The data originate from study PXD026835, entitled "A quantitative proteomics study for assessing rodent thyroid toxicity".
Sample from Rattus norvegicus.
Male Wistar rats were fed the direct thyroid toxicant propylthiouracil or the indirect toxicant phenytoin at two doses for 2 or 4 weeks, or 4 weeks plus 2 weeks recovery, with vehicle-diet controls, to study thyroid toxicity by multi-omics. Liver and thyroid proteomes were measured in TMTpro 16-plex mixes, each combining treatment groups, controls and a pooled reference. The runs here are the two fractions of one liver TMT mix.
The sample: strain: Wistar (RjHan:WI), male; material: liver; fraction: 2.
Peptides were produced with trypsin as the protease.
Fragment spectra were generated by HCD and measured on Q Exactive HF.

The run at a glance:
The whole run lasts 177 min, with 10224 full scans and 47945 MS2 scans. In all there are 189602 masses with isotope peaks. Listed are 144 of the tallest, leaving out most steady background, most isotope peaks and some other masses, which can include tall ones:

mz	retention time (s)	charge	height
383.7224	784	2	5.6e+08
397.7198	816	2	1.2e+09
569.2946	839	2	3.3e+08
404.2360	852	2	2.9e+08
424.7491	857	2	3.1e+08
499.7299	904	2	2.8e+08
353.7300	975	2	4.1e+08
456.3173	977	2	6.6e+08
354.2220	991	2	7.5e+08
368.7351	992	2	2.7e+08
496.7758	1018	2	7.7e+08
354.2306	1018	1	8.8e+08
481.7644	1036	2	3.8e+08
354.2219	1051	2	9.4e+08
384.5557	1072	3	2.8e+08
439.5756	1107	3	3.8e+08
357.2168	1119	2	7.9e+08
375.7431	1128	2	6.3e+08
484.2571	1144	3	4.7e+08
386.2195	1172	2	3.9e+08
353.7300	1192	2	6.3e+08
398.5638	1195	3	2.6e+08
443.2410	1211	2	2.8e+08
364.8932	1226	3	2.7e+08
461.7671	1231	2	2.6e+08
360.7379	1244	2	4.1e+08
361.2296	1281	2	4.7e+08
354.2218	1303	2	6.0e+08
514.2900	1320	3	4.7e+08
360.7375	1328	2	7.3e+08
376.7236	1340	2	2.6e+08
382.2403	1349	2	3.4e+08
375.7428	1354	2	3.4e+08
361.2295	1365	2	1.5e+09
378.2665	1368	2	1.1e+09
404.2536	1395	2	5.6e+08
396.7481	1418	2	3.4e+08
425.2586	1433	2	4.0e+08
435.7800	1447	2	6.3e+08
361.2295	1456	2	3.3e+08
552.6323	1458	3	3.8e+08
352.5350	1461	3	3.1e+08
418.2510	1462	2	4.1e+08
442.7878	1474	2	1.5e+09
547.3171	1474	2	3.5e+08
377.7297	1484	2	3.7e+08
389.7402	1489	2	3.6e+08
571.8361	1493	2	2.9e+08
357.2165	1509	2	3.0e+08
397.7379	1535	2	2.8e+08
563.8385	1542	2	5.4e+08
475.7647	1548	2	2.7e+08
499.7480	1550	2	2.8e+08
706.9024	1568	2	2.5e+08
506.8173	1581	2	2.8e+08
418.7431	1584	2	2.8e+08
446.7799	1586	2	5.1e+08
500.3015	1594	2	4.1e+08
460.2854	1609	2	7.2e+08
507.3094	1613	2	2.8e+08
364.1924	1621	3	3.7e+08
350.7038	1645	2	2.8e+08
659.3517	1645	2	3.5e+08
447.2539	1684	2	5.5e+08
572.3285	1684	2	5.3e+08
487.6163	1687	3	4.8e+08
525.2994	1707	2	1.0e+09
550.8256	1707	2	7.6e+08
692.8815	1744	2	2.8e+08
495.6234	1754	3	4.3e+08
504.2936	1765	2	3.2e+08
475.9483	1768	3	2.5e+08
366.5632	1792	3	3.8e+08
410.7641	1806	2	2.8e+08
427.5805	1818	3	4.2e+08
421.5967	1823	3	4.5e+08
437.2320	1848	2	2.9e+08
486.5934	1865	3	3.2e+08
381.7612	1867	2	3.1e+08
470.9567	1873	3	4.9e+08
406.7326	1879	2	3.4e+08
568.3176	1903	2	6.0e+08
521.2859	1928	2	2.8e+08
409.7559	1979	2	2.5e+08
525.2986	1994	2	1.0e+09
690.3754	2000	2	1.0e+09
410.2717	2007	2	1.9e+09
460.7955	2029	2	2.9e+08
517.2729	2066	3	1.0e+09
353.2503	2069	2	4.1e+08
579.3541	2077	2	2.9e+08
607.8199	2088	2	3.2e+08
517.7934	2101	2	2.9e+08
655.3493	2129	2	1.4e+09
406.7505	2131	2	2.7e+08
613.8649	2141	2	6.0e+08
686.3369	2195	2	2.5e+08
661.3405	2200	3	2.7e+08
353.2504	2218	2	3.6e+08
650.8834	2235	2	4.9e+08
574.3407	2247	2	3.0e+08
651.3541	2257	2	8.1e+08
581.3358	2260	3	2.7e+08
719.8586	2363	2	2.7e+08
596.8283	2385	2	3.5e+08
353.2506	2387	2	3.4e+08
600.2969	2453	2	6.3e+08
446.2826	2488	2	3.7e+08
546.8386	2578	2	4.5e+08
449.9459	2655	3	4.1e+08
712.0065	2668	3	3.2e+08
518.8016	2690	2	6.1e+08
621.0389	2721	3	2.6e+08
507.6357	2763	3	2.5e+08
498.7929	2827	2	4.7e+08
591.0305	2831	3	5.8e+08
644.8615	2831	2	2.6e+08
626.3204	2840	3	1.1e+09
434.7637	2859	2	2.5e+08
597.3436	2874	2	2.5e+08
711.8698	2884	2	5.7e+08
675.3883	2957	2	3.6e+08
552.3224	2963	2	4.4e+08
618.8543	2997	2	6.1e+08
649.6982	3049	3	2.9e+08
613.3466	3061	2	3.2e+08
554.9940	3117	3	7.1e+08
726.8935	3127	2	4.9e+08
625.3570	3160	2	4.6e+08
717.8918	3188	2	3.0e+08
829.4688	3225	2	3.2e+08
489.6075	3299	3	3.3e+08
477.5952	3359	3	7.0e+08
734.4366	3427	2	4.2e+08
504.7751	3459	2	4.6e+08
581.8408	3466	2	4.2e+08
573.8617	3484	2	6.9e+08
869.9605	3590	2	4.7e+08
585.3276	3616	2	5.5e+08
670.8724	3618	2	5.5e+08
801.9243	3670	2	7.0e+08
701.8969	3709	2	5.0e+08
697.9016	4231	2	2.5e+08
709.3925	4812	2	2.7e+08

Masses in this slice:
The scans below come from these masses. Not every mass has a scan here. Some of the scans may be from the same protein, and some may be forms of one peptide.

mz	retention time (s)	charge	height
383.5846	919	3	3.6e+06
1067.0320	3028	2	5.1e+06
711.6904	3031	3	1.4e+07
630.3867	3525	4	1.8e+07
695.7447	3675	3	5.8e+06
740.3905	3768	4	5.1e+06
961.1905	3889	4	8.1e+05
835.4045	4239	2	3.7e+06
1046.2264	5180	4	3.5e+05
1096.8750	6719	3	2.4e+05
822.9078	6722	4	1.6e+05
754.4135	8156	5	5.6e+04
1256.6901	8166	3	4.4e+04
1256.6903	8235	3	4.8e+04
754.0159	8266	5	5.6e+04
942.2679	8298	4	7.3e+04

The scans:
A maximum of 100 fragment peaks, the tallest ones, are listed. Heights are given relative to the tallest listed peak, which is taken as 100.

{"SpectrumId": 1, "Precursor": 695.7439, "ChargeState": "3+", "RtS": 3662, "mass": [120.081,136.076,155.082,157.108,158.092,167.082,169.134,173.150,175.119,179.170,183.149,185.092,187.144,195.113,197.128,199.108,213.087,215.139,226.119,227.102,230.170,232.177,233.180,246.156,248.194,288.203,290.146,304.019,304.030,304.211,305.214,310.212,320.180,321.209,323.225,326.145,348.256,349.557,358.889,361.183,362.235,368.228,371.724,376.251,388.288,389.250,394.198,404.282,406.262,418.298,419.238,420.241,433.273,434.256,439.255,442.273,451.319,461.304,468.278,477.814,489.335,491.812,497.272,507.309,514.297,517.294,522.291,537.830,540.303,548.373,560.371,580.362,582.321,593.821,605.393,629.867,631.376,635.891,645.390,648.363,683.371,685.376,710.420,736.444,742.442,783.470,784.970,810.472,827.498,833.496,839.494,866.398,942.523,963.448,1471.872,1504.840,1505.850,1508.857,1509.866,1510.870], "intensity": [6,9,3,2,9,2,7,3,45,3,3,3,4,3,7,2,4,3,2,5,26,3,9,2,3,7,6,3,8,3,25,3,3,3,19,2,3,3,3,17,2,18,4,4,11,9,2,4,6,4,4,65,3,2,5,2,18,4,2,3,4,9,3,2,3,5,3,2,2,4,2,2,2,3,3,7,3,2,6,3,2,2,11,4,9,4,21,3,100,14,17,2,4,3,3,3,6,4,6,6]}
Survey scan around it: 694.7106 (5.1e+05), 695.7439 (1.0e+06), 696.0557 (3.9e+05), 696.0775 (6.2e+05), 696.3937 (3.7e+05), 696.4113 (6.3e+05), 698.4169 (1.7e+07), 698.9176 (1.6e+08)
Peak assignments: 175.119 = y1 +R; 288.203 = y2 +I; 389.250 = y3 +T; 631.376 = y5 +IE; 827.498 = y7 +PV; 942.523 = y8 +D; 1471.872 = y10 +PK[TMTpro]; 736.444 = y10++; 784.970 = y11++ +P; 833.496 = y12++ +P; 420.241 = b1 +[TMTpro]-D; 517.294 = b2 +P; 629.867 = b6++; 157.108 = y1-H2O; 158.092 = y1-NH3; 810.472 = y7-NH3; 169.134 = int. PV-CO; 185.092 = int. DP-CO; 187.144 = int. TI-CO; 195.113 = int. PP; 197.128 = int. PV; 213.087 = int. DP; 215.139 = int. TI; 310.212 = int. PVI; 439.255 = int. PVIE; 540.303 = int. PVIET; 645.390 = int. PK[TMTpro]D; 742.442 = int. PPK[TMTpro]D; 839.494 = int. PPPK[TMTpro]D; 305.214 = cleaved tag
Match: [TMTpro]-DPPPK[TMTpro]DPVIETIR
Match probability: 0.99
From: Alpha-1-inhibitor 3 (A1i3, P14046) (or a close relative)

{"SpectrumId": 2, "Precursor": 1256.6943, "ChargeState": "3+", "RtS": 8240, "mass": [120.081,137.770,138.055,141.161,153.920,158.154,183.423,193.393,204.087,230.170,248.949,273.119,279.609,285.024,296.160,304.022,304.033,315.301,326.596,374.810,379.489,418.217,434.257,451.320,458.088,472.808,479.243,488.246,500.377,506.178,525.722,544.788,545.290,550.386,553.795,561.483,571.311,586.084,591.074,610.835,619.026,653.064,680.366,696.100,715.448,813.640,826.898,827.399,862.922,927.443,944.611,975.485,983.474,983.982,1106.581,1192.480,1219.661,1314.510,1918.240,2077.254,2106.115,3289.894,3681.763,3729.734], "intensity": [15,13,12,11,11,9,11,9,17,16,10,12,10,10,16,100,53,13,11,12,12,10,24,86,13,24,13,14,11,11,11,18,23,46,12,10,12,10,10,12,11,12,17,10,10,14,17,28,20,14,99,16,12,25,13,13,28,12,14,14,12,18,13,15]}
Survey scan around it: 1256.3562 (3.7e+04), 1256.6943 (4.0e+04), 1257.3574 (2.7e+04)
Peak assignments: 451.320 = y1 +K[TMTpro]; 550.386 = y2 +V; 944.611 = y6; 472.808 = y6++; 434.257 = b1 +[TMTpro]-E; 571.311 = b2 +H; 1106.581 = b7; 553.795 = b7++; 1219.661 = b8 +L; 826.898 = b12++; 983.474 = b15++ +AEL; 975.485 = b6-H2O; 488.246 = b6-H2O++; 544.788 = b7-H2O++; 296.160 = int. PPT; 120.081 = imm F; 545.290 = b7-H2O++ isotope; 827.399 = b12++ isotope; 983.982 = b15++ isotope
Match: [TMTpro]-EHTFSSLLC[Carbamidomethyl]ASDAELSETLSLLLPPTVVK[TMTpro] picked at isotope +2
Match probability: 0.90
From: Alpha-1-inhibitor 3 (A1i3, P14046) (or a close relative)

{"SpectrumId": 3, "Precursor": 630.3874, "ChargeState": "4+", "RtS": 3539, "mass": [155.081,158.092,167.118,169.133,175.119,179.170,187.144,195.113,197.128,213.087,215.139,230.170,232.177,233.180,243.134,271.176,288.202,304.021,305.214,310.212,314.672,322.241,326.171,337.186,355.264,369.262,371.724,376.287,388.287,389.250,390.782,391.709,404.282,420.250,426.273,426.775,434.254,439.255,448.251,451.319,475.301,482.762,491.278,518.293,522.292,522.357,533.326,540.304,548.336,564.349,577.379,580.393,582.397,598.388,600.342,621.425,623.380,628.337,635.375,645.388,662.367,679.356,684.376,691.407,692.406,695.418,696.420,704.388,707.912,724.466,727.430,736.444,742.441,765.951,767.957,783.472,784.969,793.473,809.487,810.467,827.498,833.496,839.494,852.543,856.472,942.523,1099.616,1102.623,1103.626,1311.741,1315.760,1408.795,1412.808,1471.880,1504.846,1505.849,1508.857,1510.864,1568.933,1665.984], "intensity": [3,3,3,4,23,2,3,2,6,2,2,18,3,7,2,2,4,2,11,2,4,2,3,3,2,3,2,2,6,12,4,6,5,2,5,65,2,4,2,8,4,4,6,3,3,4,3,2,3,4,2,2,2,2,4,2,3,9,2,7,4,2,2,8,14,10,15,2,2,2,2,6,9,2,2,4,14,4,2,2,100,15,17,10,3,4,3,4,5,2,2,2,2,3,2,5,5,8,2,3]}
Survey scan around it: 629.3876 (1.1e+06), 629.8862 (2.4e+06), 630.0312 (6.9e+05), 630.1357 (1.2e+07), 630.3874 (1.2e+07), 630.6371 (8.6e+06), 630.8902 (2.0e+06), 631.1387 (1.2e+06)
Peak assignments: 175.119 = y1 +R; 288.202 = y2 +I; 389.250 = y3 +T; 518.293 = y4 +E; 827.498 = y7 +PVI; 942.523 = y8 +D; 1471.880 = y10 +PK[TMTpro]; 736.444 = y10++; 1568.933 = y11 +P; 784.969 = y11++; 1665.984 = y12 +P; 833.496 = y12++; 369.262 = b1++ +[TMTpro]-K[TMTpro]; 852.543 = b2 +D; 426.775 = b2++; 475.301 = b3++ +P; 564.349 = b7+++; 158.092 = y1-NH3; 271.176 = y2-NH3; 809.487 = y7-H2O; 810.467 = y7-NH3; 167.118 = int. PP-CO; 169.133 = int. PV-CO; 187.144 = int. TI-CO; 195.113 = int. PP; 197.128 = int. PV; 213.087 = int. DP; 215.139 = int. TI; 243.134 = int. IE; 310.212 = int. PVI; 439.255 = int. PVIE; 540.304 = int. PVIET; 548.336 = int. K[TMTpro]D; 645.388 = int. PK[TMTpro]D; 724.466 = int. PPPK[TMTpro]; 742.441 = int. PPK[TMTpro]D; 839.494 = int. PPPK[TMTpro]D; 305.214 = cleaved tag
Match: [TMTpro]-K[TMTpro]DPPPK[TMTpro]DPVIETIR picked at isotope +1
Match probability: 0.99
From: Alpha-1-inhibitor 3 (A1i3, P14046) (or a close relative)

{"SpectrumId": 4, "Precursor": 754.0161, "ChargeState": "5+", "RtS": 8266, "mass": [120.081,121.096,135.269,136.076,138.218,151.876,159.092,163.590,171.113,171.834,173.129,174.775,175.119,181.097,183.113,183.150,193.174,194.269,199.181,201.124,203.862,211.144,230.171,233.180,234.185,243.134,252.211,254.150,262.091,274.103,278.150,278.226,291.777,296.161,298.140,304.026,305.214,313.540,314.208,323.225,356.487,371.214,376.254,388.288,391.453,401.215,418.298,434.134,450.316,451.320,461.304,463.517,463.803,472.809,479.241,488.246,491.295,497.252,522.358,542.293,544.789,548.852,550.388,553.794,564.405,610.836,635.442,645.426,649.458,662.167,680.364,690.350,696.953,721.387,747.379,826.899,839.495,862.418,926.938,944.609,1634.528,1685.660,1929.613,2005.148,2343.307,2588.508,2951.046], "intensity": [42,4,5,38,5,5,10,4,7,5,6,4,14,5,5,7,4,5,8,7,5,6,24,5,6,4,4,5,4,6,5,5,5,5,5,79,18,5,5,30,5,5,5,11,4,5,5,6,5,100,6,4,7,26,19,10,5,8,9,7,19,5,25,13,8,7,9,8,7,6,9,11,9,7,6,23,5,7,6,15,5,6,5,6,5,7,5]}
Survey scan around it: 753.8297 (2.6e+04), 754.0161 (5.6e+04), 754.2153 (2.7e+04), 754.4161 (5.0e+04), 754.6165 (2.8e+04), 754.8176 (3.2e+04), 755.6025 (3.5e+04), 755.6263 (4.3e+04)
Peak assignments: 451.320 = y1 +K[TMTpro]; 550.388 = y2 +V; 649.458 = y3 +V; 944.609 = y6 +PPT; 472.809 = y6++; 497.252 = b6++; 553.794 = b7++ +L; 690.350 = b9++ +LC[Carbamidomethyl]; 826.899 = b12++ +ASD; 862.418 = b13++ +A; 926.938 = b14++ +E; 463.803 = y6-H2O++; 401.215 = b4-H2O++; 488.246 = b6-H2O++; 544.789 = b7-H2O++; 274.103 = int. ASD; 278.150 = int. PPT-H2O; 296.161 = int. PPT; 314.208 = int. SLL; 434.134 = int. C[Carbamidomethyl]ASD; 120.081 = imm F; 305.214 = cleaved tag
Match: [TMTpro]-EHTFSSLLC[Carbamidomethyl]ASDAELSETLSLLLPPTVVK[TMTpro]
Match probability: 0.90
From: Alpha-1-inhibitor 3 (A1i3, P14046) (or a close relative)

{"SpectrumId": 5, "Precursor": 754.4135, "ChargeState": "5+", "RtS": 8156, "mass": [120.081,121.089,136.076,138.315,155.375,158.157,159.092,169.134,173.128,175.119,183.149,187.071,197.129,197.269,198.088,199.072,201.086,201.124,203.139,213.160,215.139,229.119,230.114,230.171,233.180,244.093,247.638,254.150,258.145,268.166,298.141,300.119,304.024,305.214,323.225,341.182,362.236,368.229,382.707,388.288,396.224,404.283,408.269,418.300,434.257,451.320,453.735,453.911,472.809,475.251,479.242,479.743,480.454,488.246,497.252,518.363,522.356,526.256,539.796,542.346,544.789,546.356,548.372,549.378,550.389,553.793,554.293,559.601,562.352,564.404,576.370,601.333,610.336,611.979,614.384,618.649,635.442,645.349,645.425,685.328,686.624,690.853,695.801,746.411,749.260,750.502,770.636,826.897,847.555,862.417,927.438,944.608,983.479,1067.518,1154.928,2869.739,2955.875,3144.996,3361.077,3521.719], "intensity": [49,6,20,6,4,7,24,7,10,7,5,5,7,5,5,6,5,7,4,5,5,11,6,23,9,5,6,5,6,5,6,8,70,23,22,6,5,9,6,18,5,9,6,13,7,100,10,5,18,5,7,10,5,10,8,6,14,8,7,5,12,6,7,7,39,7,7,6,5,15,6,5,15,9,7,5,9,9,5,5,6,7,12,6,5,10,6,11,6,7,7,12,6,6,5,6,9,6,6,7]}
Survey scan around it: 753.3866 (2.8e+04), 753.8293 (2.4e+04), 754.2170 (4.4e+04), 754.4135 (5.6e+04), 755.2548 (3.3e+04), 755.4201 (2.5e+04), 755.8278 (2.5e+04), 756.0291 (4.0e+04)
Peak assignments: 451.320 = y1 +K[TMTpro]; 550.389 = y2 +V; 750.502 = y4 +TV; 847.555 = y5 +P; 944.608 = y6 +P; 472.809 = y6++; 434.257 = b1 +[TMTpro]-E; 453.735 = b5++; 497.252 = b6++ +S; 553.793 = b7++ +L; 610.336 = b8++ +L; 826.897 = b12++; 862.417 = b13++ +A; 983.479 = b15++ +EL; 488.246 = b6-H2O++; 544.789 = b7-H2O++; 601.333 = b8-H2O++; 120.081 = imm F; 305.214 = cleaved tag; 554.293 = b7++ isotope
Match: [TMTpro]-EHTFSSLLC[Carbamidomethyl]ASDAELSETLSLLLPPTVVK[TMTpro] picked at isotope +2
Match probability: 0.90
From: Alpha-1-inhibitor 3 (A1i3, P14046) (or a close relative)

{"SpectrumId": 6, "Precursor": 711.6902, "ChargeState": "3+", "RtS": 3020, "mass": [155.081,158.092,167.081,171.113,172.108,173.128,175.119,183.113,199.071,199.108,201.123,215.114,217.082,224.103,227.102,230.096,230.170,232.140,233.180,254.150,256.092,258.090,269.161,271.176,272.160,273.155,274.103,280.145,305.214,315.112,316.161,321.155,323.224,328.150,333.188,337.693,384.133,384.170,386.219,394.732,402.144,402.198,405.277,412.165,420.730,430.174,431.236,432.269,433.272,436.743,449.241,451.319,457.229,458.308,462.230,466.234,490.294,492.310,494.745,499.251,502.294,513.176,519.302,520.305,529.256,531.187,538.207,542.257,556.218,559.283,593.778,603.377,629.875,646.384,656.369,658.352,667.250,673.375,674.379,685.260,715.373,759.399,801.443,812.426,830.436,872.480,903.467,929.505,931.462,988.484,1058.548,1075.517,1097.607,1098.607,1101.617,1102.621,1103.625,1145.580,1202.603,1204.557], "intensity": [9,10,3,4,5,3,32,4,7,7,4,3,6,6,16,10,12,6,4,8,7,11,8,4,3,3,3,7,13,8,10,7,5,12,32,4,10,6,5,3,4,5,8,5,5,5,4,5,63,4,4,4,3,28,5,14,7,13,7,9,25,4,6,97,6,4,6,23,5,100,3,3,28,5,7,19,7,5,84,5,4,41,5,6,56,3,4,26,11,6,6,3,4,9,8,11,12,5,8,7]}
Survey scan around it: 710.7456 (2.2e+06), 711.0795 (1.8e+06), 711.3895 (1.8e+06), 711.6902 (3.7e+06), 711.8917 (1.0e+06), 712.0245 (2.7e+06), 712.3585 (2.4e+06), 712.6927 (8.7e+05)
Peak assignments: 175.119 = y1 +R; 232.140 = y2 +G; 333.188 = y3 +T; 462.230 = y4 +E; 559.283 = y5 +P; 280.145 = y5++; 658.352 = y6 +V; 759.399 = y7 +T; 830.436 = y8 +A; 929.505 = y9 +V; 1058.548 = y10 +E; 1145.580 = y11 +S; 1202.603 = y12 +G; 433.272 = b1 +[TMTpro]-Q; 520.305 = b2 +S; 674.379 = b4 +PG; 931.462 = b6 +PC[Carbamidomethyl]; 988.484 = b7 +G; 1075.517 = b8 +S; 1204.557 = b9 +E; 158.092 = y1-NH3; 215.114 = y2-NH3; 316.161 = y3-NH3; 542.257 = y5-NH3; 812.426 = y8-H2O; 502.294 = b2-H2O; 656.369 = b4-H2O; 405.277 = a1; 492.310 = a2; 646.384 = a4; 903.467 = a6; 155.081 = int. PG; 171.113 = int. VA; 173.128 = int. TV-CO; 183.113 = int. TV-H2O; 199.071 = int. SE-H2O; 199.108 = int. PE-CO; 201.123 = int. TV; 217.082 = int. SE; 227.102 = int. PE; 230.096 = int. PC[Carbamidomethyl]-CO; 254.150 = int. VAT-H2O; 256.092 = int. GSE-H2O; 258.090 = int. PC[Carbamidomethyl]; 272.160 = int. VAT; 274.103 = int. GSE; 315.112 = int. GPC[Carbamidomethyl]; 328.150 = int. PET; 402.144 = int. PC[Carbamidomethyl]GS; 412.165 = int. PGPC[Carbamidomethyl]; 531.187 = int. PC[Carbamidomethyl]GSE; 556.218 = int. PGPC[Carbamidomethyl]GS; 305.214 = cleaved tag
Match: [TMTpro]-QSPGPC[Carbamidomethyl]GSEVATVPETGR
Match probability: 0.99
From: Alpha-1-inhibitor 3 (A1i3, P14046)

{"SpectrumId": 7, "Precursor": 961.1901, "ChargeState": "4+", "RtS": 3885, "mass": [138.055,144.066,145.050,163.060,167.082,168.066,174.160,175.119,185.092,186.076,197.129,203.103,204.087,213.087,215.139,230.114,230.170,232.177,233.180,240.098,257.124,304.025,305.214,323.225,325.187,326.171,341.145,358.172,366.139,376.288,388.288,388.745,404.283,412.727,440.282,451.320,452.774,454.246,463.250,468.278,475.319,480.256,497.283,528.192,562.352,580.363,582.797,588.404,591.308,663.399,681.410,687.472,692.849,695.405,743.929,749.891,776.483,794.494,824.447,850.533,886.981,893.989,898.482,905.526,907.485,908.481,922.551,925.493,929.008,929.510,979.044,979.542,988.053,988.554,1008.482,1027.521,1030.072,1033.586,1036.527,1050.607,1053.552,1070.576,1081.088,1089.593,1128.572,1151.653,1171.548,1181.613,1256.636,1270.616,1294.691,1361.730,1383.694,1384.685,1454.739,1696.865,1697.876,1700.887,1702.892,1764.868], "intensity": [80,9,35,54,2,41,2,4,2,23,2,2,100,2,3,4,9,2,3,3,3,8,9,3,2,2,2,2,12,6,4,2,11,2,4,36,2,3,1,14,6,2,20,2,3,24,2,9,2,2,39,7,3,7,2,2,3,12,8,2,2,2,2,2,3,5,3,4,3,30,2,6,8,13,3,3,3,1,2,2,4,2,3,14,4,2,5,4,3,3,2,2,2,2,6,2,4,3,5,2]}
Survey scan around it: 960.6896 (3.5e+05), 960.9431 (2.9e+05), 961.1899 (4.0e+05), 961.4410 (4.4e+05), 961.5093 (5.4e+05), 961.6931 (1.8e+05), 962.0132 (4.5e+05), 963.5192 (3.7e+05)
Peak assignments: 451.320 = y1 +K[TMTpro]; 580.363 = y2 +E; 681.410 = y3 +T; 794.494 = y4 +L; 922.551 = y5 +Q; 1050.607 = y6 +Q; 1151.653 = y7 +T; 468.278 = b1 +[TMTpro]-Y; 695.405 = b3 +LN; 824.447 = b4 +E; 925.493 = b5 +T; 1053.552 = b6 +Q; 1181.613 = b7 +Q; 1294.691 = b8 +L; 562.352 = y2-H2O; 663.399 = y3-H2O; 776.483 = y4-H2O; 388.745 = y4-H2O++; 905.526 = y5-NH3; 452.774 = y5-H2O++; 1033.586 = y6-NH3; 907.485 = b5-H2O; 1036.527 = b6-NH3; 440.282 = a1; 138.055 = HexNAc fragment; 144.066 = HexNAc fragment; 168.066 = HexNAc-2H2O; 186.076 = HexNAc-H2O; 204.087 = HexNAc; 366.139 = HexHexNAc; 528.192 = Hex2HexNAc; 988.053 = Y0++; 1089.593 = Y1++; 197.129 = int. LT-H2O; 215.139 = int. LT; 230.114 = int. TQ; 257.124 = int. QQ; 358.172 = int. TQQ; 305.214 = cleaved tag; 908.481 = b5-H2O isotope; 988.554 = Y0++ isotope
Match: [TMTpro]-YLN[Glycan:HexNAc2Hex9]ETQQLTEK[TMTpro] picked at isotope +2
Match probability: 0.90
From: Alpha-1-inhibitor 3 (A1i3, P14046) (or a close relative)

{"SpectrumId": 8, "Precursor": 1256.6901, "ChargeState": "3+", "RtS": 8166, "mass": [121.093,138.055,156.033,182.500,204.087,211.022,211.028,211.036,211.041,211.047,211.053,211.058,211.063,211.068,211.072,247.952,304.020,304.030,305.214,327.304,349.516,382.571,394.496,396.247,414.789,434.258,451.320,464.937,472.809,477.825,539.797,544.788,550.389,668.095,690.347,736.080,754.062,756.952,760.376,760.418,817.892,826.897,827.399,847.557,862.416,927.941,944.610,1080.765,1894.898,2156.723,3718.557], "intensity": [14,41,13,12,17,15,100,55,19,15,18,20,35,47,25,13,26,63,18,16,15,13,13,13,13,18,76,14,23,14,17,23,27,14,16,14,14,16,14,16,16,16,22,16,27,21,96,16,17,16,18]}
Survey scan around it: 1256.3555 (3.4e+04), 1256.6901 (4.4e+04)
Peak assignments: 451.320 = y1 +K[TMTpro]; 550.389 = y2 +V; 847.557 = y5 +PTV; 944.610 = y6 +P; 472.809 = y6++; 434.258 = b1 +[TMTpro]-E; 690.347 = b9++; 826.897 = b12++ +ASD; 862.416 = b13++ +A; 544.788 = b7-H2O++; 760.376 = b11-H2O++; 817.892 = b12-H2O++; 305.214 = cleaved tag; 827.399 = b12++ isotope
Match: [TMTpro]-EHTFSSLLC[Carbamidomethyl]ASDAELSETLSLLLPPTVVK[TMTpro] picked at isotope +2
Match probability: 0.90
From: Alpha-1-inhibitor 3 (A1i3, P14046) (or a close relative)

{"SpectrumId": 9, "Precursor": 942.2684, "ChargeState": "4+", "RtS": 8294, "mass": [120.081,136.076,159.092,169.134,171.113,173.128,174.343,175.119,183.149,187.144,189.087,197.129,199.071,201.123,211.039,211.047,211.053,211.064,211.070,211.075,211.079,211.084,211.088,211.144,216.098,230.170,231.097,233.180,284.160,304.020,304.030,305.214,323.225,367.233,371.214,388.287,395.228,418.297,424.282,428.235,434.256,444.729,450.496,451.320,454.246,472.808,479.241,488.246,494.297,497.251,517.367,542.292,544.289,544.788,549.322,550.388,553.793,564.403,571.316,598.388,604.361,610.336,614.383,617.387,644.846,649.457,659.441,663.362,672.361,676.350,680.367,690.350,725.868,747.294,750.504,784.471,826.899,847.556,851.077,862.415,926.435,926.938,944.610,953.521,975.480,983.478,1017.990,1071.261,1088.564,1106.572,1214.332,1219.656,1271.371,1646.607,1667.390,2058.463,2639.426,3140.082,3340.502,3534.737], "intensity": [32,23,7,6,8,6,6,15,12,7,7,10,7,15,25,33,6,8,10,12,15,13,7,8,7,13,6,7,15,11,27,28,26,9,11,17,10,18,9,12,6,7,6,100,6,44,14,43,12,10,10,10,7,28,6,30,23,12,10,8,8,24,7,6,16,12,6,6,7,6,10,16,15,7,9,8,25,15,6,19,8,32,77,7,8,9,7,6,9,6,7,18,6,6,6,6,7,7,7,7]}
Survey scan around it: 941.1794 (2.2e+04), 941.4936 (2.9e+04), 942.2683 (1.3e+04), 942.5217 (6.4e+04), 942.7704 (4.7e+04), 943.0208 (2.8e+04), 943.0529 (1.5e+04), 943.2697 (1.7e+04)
The same neutral mass as scan 4, at another charge and at about the same time. Recurring here: that scan's b12++, b13++, b14++, y1, y2, y3, y6 and y6++.
Peak assignments: 451.320 = y1 +K[TMTpro]; 550.388 = y2 +V; 649.457 = y3 +V; 750.504 = y4 +T; 847.556 = y5 +P; 424.282 = y5++; 944.610 = y6 +P; 472.808 = y6++; 434.256 = b1 +[TMTpro]-E; 571.316 = b2 +H; 672.361 = b3 +T; 497.251 = b6++ +FSS; 1106.572 = b7 +L; 553.793 = b7++; 1219.656 = b8 +L; 610.336 = b8++; 690.350 = b9++ +C[Carbamidomethyl]; 725.868 = b10++ +A; 826.899 = b12++ +SD; 862.415 = b13++ +A; 926.938 = b14++ +E; 983.478 = b15++ +L; 444.729 = b5-H2O++; 975.480 = b6-H2O; 488.246 = b6-H2O++; 1088.564 = b7-H2O; 544.788 = b7-H2O++; 1017.990 = b16-H2O++; 173.128 = int. SL-CO; 183.149 = int. LP-CO; 201.123 = int. SL; 211.144 = int. LP; 231.097 = int. ET; 395.228 = int. PPTV; 494.297 = int. PPTVV; 120.081 = imm F; 305.214 = cleaved tag
Match: [TMTpro]-EHTFSSLLC[Carbamidomethyl]ASDAELSETLSLLLPPTVVK[TMTpro]
Match probability: 0.99
From: Alpha-1-inhibitor 3 (A1i3, P14046) (or a close relative)

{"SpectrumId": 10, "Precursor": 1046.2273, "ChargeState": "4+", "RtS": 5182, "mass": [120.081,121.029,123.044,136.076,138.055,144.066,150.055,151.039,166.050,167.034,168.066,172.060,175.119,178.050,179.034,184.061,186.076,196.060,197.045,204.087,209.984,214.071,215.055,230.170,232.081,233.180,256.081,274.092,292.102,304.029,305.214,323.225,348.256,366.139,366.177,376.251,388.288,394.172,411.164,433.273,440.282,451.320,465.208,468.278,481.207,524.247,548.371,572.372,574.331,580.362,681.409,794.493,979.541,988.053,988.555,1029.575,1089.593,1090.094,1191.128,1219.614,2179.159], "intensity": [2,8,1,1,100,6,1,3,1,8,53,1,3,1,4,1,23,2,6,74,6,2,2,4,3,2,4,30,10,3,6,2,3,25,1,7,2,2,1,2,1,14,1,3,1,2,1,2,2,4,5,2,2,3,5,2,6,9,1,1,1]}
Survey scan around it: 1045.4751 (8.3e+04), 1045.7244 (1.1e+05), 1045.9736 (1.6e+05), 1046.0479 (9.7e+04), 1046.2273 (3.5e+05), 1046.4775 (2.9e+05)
Peak assignments: 451.320 = y1 +K[TMTpro]; 580.362 = y2 +E; 681.409 = y3 +T; 794.493 = y4 +L; 468.278 = b1 +[TMTpro]-Y; 440.282 = a1; 138.055 = HexNAc fragment; 144.066 = HexNAc fragment; 168.066 = HexNAc-2H2O; 186.076 = HexNAc-H2O; 204.087 = HexNAc; 274.092 = NeuAc-H2O; 292.102 = NeuAc; 366.139 = HexHexNAc; 988.053 = Y0++; 1089.593 = Y1++; 1191.128 = Y2++; 136.076 = imm Y; 305.214 = cleaved tag; 988.555 = Y0++ isotope; 1090.094 = Y1++ isotope
Match: [TMTpro]-YLN[Glycan:HexNAc4Hex5NeuAc2]ETQQLTEK[TMTpro] picked at isotope +2
Match probability: 0.90
From: Alpha-1-inhibitor 3 (A1i3, P14046) (or a close relative)

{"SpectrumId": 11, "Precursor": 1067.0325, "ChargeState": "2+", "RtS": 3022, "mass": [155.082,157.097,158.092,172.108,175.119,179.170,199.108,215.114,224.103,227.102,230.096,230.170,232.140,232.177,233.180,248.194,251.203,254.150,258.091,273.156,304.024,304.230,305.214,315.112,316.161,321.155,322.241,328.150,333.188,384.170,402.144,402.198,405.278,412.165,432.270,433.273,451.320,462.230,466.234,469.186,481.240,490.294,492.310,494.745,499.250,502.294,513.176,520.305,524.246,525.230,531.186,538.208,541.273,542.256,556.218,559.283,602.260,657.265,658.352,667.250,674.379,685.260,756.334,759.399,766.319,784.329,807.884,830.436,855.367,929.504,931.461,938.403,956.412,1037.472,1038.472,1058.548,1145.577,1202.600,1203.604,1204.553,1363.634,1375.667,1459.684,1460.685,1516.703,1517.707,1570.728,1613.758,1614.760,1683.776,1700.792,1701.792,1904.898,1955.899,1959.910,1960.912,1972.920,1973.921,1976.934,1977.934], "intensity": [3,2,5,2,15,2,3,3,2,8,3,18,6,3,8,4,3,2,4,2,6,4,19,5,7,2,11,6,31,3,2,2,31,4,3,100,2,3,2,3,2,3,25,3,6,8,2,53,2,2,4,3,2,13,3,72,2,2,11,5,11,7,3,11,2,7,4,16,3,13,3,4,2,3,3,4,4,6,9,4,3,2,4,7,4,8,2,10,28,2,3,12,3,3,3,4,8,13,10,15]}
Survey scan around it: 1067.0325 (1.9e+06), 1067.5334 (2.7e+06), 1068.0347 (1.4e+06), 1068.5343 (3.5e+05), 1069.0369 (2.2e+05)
The same neutral mass as scan 6, in a different charge state and at about the same time. Recurring here: that scan's y5, y6, y7, y8, y9, y10, y11 and y12.
Peak assignments: 175.119 = y1 +R; 232.140 = y2 +G; 333.188 = y3 +T; 462.230 = y4 +E; 559.283 = y5 +P; 658.352 = y6 +V; 759.399 = y7 +T; 830.436 = y8 +A; 929.504 = y9 +V; 1058.548 = y10 +E; 1145.577 = y11 +S; 1202.600 = y12 +G; 1459.684 = y14 +PC[Carbamidomethyl]; 1516.703 = y15 +G; 1613.758 = y16 +P; 1700.792 = y17 +S; 433.273 = b1 +[TMTpro]-Q; 520.305 = b2 +S; 674.379 = b4 +PG; 931.461 = b6 +PC[Carbamidomethyl]; 1204.553 = b9 +GSE; 158.092 = y1-NH3; 215.114 = y2-NH3; 316.161 = y3-NH3; 541.273 = y5-H2O; 542.256 = y5-NH3; 1683.776 = y17-NH3; 502.294 = b2-H2O; 405.278 = a1; 492.310 = a2; 155.082 = int. PG; 199.108 = int. PE-CO; 227.102 = int. PE; 230.096 = int. PC[Carbamidomethyl]-CO; 258.091 = int. PC[Carbamidomethyl]; 315.112 = int. GPC[Carbamidomethyl]; 328.150 = int. PET; 402.144 = int. PC[Carbamidomethyl]GS; 412.165 = int. PGPC[Carbamidomethyl]; 469.186 = int. PGPC[Carbamidomethyl]G; 531.186 = int. PC[Carbamidomethyl]GSE; 556.218 = int. PGPC[Carbamidomethyl]GS; 305.214 = cleaved tag; 1203.604 = y12 isotope
Match: [TMTpro]-QSPGPC[Carbamidomethyl]GSEVATVPETGR
Match probability: 0.99
From: Alpha-1-inhibitor 3 (A1i3, P14046)

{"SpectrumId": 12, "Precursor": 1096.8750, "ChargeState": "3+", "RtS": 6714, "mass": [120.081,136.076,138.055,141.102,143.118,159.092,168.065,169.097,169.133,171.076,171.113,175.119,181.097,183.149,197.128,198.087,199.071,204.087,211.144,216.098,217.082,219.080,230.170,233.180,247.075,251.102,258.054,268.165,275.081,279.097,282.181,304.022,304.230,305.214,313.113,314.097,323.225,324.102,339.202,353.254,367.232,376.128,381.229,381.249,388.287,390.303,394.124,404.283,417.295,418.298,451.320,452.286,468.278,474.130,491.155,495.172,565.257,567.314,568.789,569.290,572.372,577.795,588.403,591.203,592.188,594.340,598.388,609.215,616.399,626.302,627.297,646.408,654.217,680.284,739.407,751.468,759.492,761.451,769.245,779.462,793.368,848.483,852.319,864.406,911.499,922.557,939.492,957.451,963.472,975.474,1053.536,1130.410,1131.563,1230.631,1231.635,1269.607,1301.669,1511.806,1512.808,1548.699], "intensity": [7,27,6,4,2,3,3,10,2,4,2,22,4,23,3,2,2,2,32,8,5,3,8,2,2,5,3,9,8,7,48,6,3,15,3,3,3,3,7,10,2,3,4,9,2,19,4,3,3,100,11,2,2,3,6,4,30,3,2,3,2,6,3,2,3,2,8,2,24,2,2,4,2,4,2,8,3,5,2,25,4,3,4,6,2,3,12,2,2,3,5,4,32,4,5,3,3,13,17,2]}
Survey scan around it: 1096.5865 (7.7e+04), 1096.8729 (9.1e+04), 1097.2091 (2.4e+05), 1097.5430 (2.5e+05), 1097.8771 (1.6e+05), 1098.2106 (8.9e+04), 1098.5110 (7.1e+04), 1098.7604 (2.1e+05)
Peak assignments: 175.119 = y1 +R; 565.257 = y5; 680.284 = y6 +D; 793.368 = y7 +L; 864.406 = y8 +A; 963.472 = y9 +V; 1131.563 = y11 +PA; 1230.631 = y12 +V; 1301.669 = y13 +A; 1511.806 = y15 +PL; 418.298 = b1 +[TMTpro]-L; 616.399 = b3 +PT; 779.462 = b4 +Y; 939.492 = b5 +C[Carbamidomethyl]; 1053.536 = b6 +N; 1269.607 = b8 +TD; 598.388 = b3-H2O; 761.451 = b4-H2O; 390.303 = a1; 588.403 = a3; 751.468 = a4; 911.499 = a5; 141.102 = int. PA-CO; 143.118 = int. AV-CO; 169.097 = int. PA; 169.133 = int. VP-CO; 171.113 = int. AV; 183.149 = int. PL-CO; 197.128 = int. VP; 198.087 = int. NT-H2O; 199.071 = int. TD-H2O; 211.144 = int. PL; 216.098 = int. NT; 217.082 = int. TD; 219.080 = int. DM-CO; 247.075 = int. DM; 251.102 = int. DY-CO; 268.165 = int. AVP; 275.081 = int. C[Carbamidomethyl]N; 279.097 = int. DY; 282.181 = int. PLA; 324.102 = int. YC[Carbamidomethyl]; 339.202 = int. AVPA; 367.232 = int. VPAV; 376.128 = int. C[Carbamidomethyl]NT; 381.249 = int. VPLA; 394.124 = int. DYD; 452.286 = int. PAVAL; 491.155 = int. C[Carbamidomethyl]NTD; 495.172 = int. TDYD; 567.314 = int. PAVALD; 136.076 = imm Y; 305.214 = cleaved tag; 1231.635 = y12 isotope; 1512.808 = y15 isotope
Match: [TMTpro]-LPTYC[Carbamidomethyl]NTDYDMVPLAVPAVALDSSTDR
Match probability: 0.99
From: Alpha-1-inhibitor 3 (A1i3, P14046)

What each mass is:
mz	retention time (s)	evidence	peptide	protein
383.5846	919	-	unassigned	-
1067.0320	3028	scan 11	[TMTpro]-QSPGPC[Carbamidomethyl]GSEVATVPETGR	A1i3
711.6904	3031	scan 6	[TMTpro]-QSPGPC[Carbamidomethyl]GSEVATVPETGR	A1i3
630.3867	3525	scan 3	[TMTpro]-K[TMTpro]DPPPK[TMTpro]DPVIETIR picked at isotope +1	A1i3 (or a close relative)
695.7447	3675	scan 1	[TMTpro]-DPPPK[TMTpro]DPVIETIR	A1i3 (or a close relative)
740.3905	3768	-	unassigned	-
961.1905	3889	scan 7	[TMTpro]-YLN[Glycan:HexNAc2Hex9]ETQQLTEK[TMTpro] picked at isotope +2	A1i3 (or a close relative)
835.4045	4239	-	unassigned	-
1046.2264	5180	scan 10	[TMTpro]-YLN[Glycan:HexNAc4Hex5NeuAc2]ETQQLTEK[TMTpro] picked at isotope +2	A1i3 (or a close relative)
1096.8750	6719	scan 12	[TMTpro]-LPTYC[Carbamidomethyl]NTDYDMVPLAVPAVALDSSTDR	A1i3
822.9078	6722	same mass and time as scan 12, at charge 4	[TMTpro]-LPTYC[Carbamidomethyl]NTDYDMVPLAVPAVALDSSTDR	A1i3
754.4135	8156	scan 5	[TMTpro]-EHTFSSLLC[Carbamidomethyl]ASDAELSETLSLLLPPTVVK[TMTpro] picked at isotope +2	A1i3 (or a close relative)
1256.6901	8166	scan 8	[TMTpro]-EHTFSSLLC[Carbamidomethyl]ASDAELSETLSLLLPPTVVK[TMTpro] picked at isotope +2	A1i3 (or a close relative)
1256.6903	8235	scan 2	[TMTpro]-EHTFSSLLC[Carbamidomethyl]ASDAELSETLSLLLPPTVVK[TMTpro] picked at isotope +2	A1i3 (or a close relative)
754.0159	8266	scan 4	[TMTpro]-EHTFSSLLC[Carbamidomethyl]ASDAELSETLSLLLPPTVVK[TMTpro]	A1i3 (or a close relative)
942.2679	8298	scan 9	[TMTpro]-EHTFSSLLC[Carbamidomethyl]ASDAELSETLSLLLPPTVVK[TMTpro]	A1i3 (or a close relative)

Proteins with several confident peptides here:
- Scans 1, 2, 3, 4, 5, 6, 7, 8, 9, 10, 11 and 12: 6 peptides of Alpha-1-inhibitor 3 (A1i3, P14046). These scans cover residues 674-700, 722-735, 881-898, 916-944 and 992-1002 of its 1477 residues. 4 of the peptides could also come from a close relative.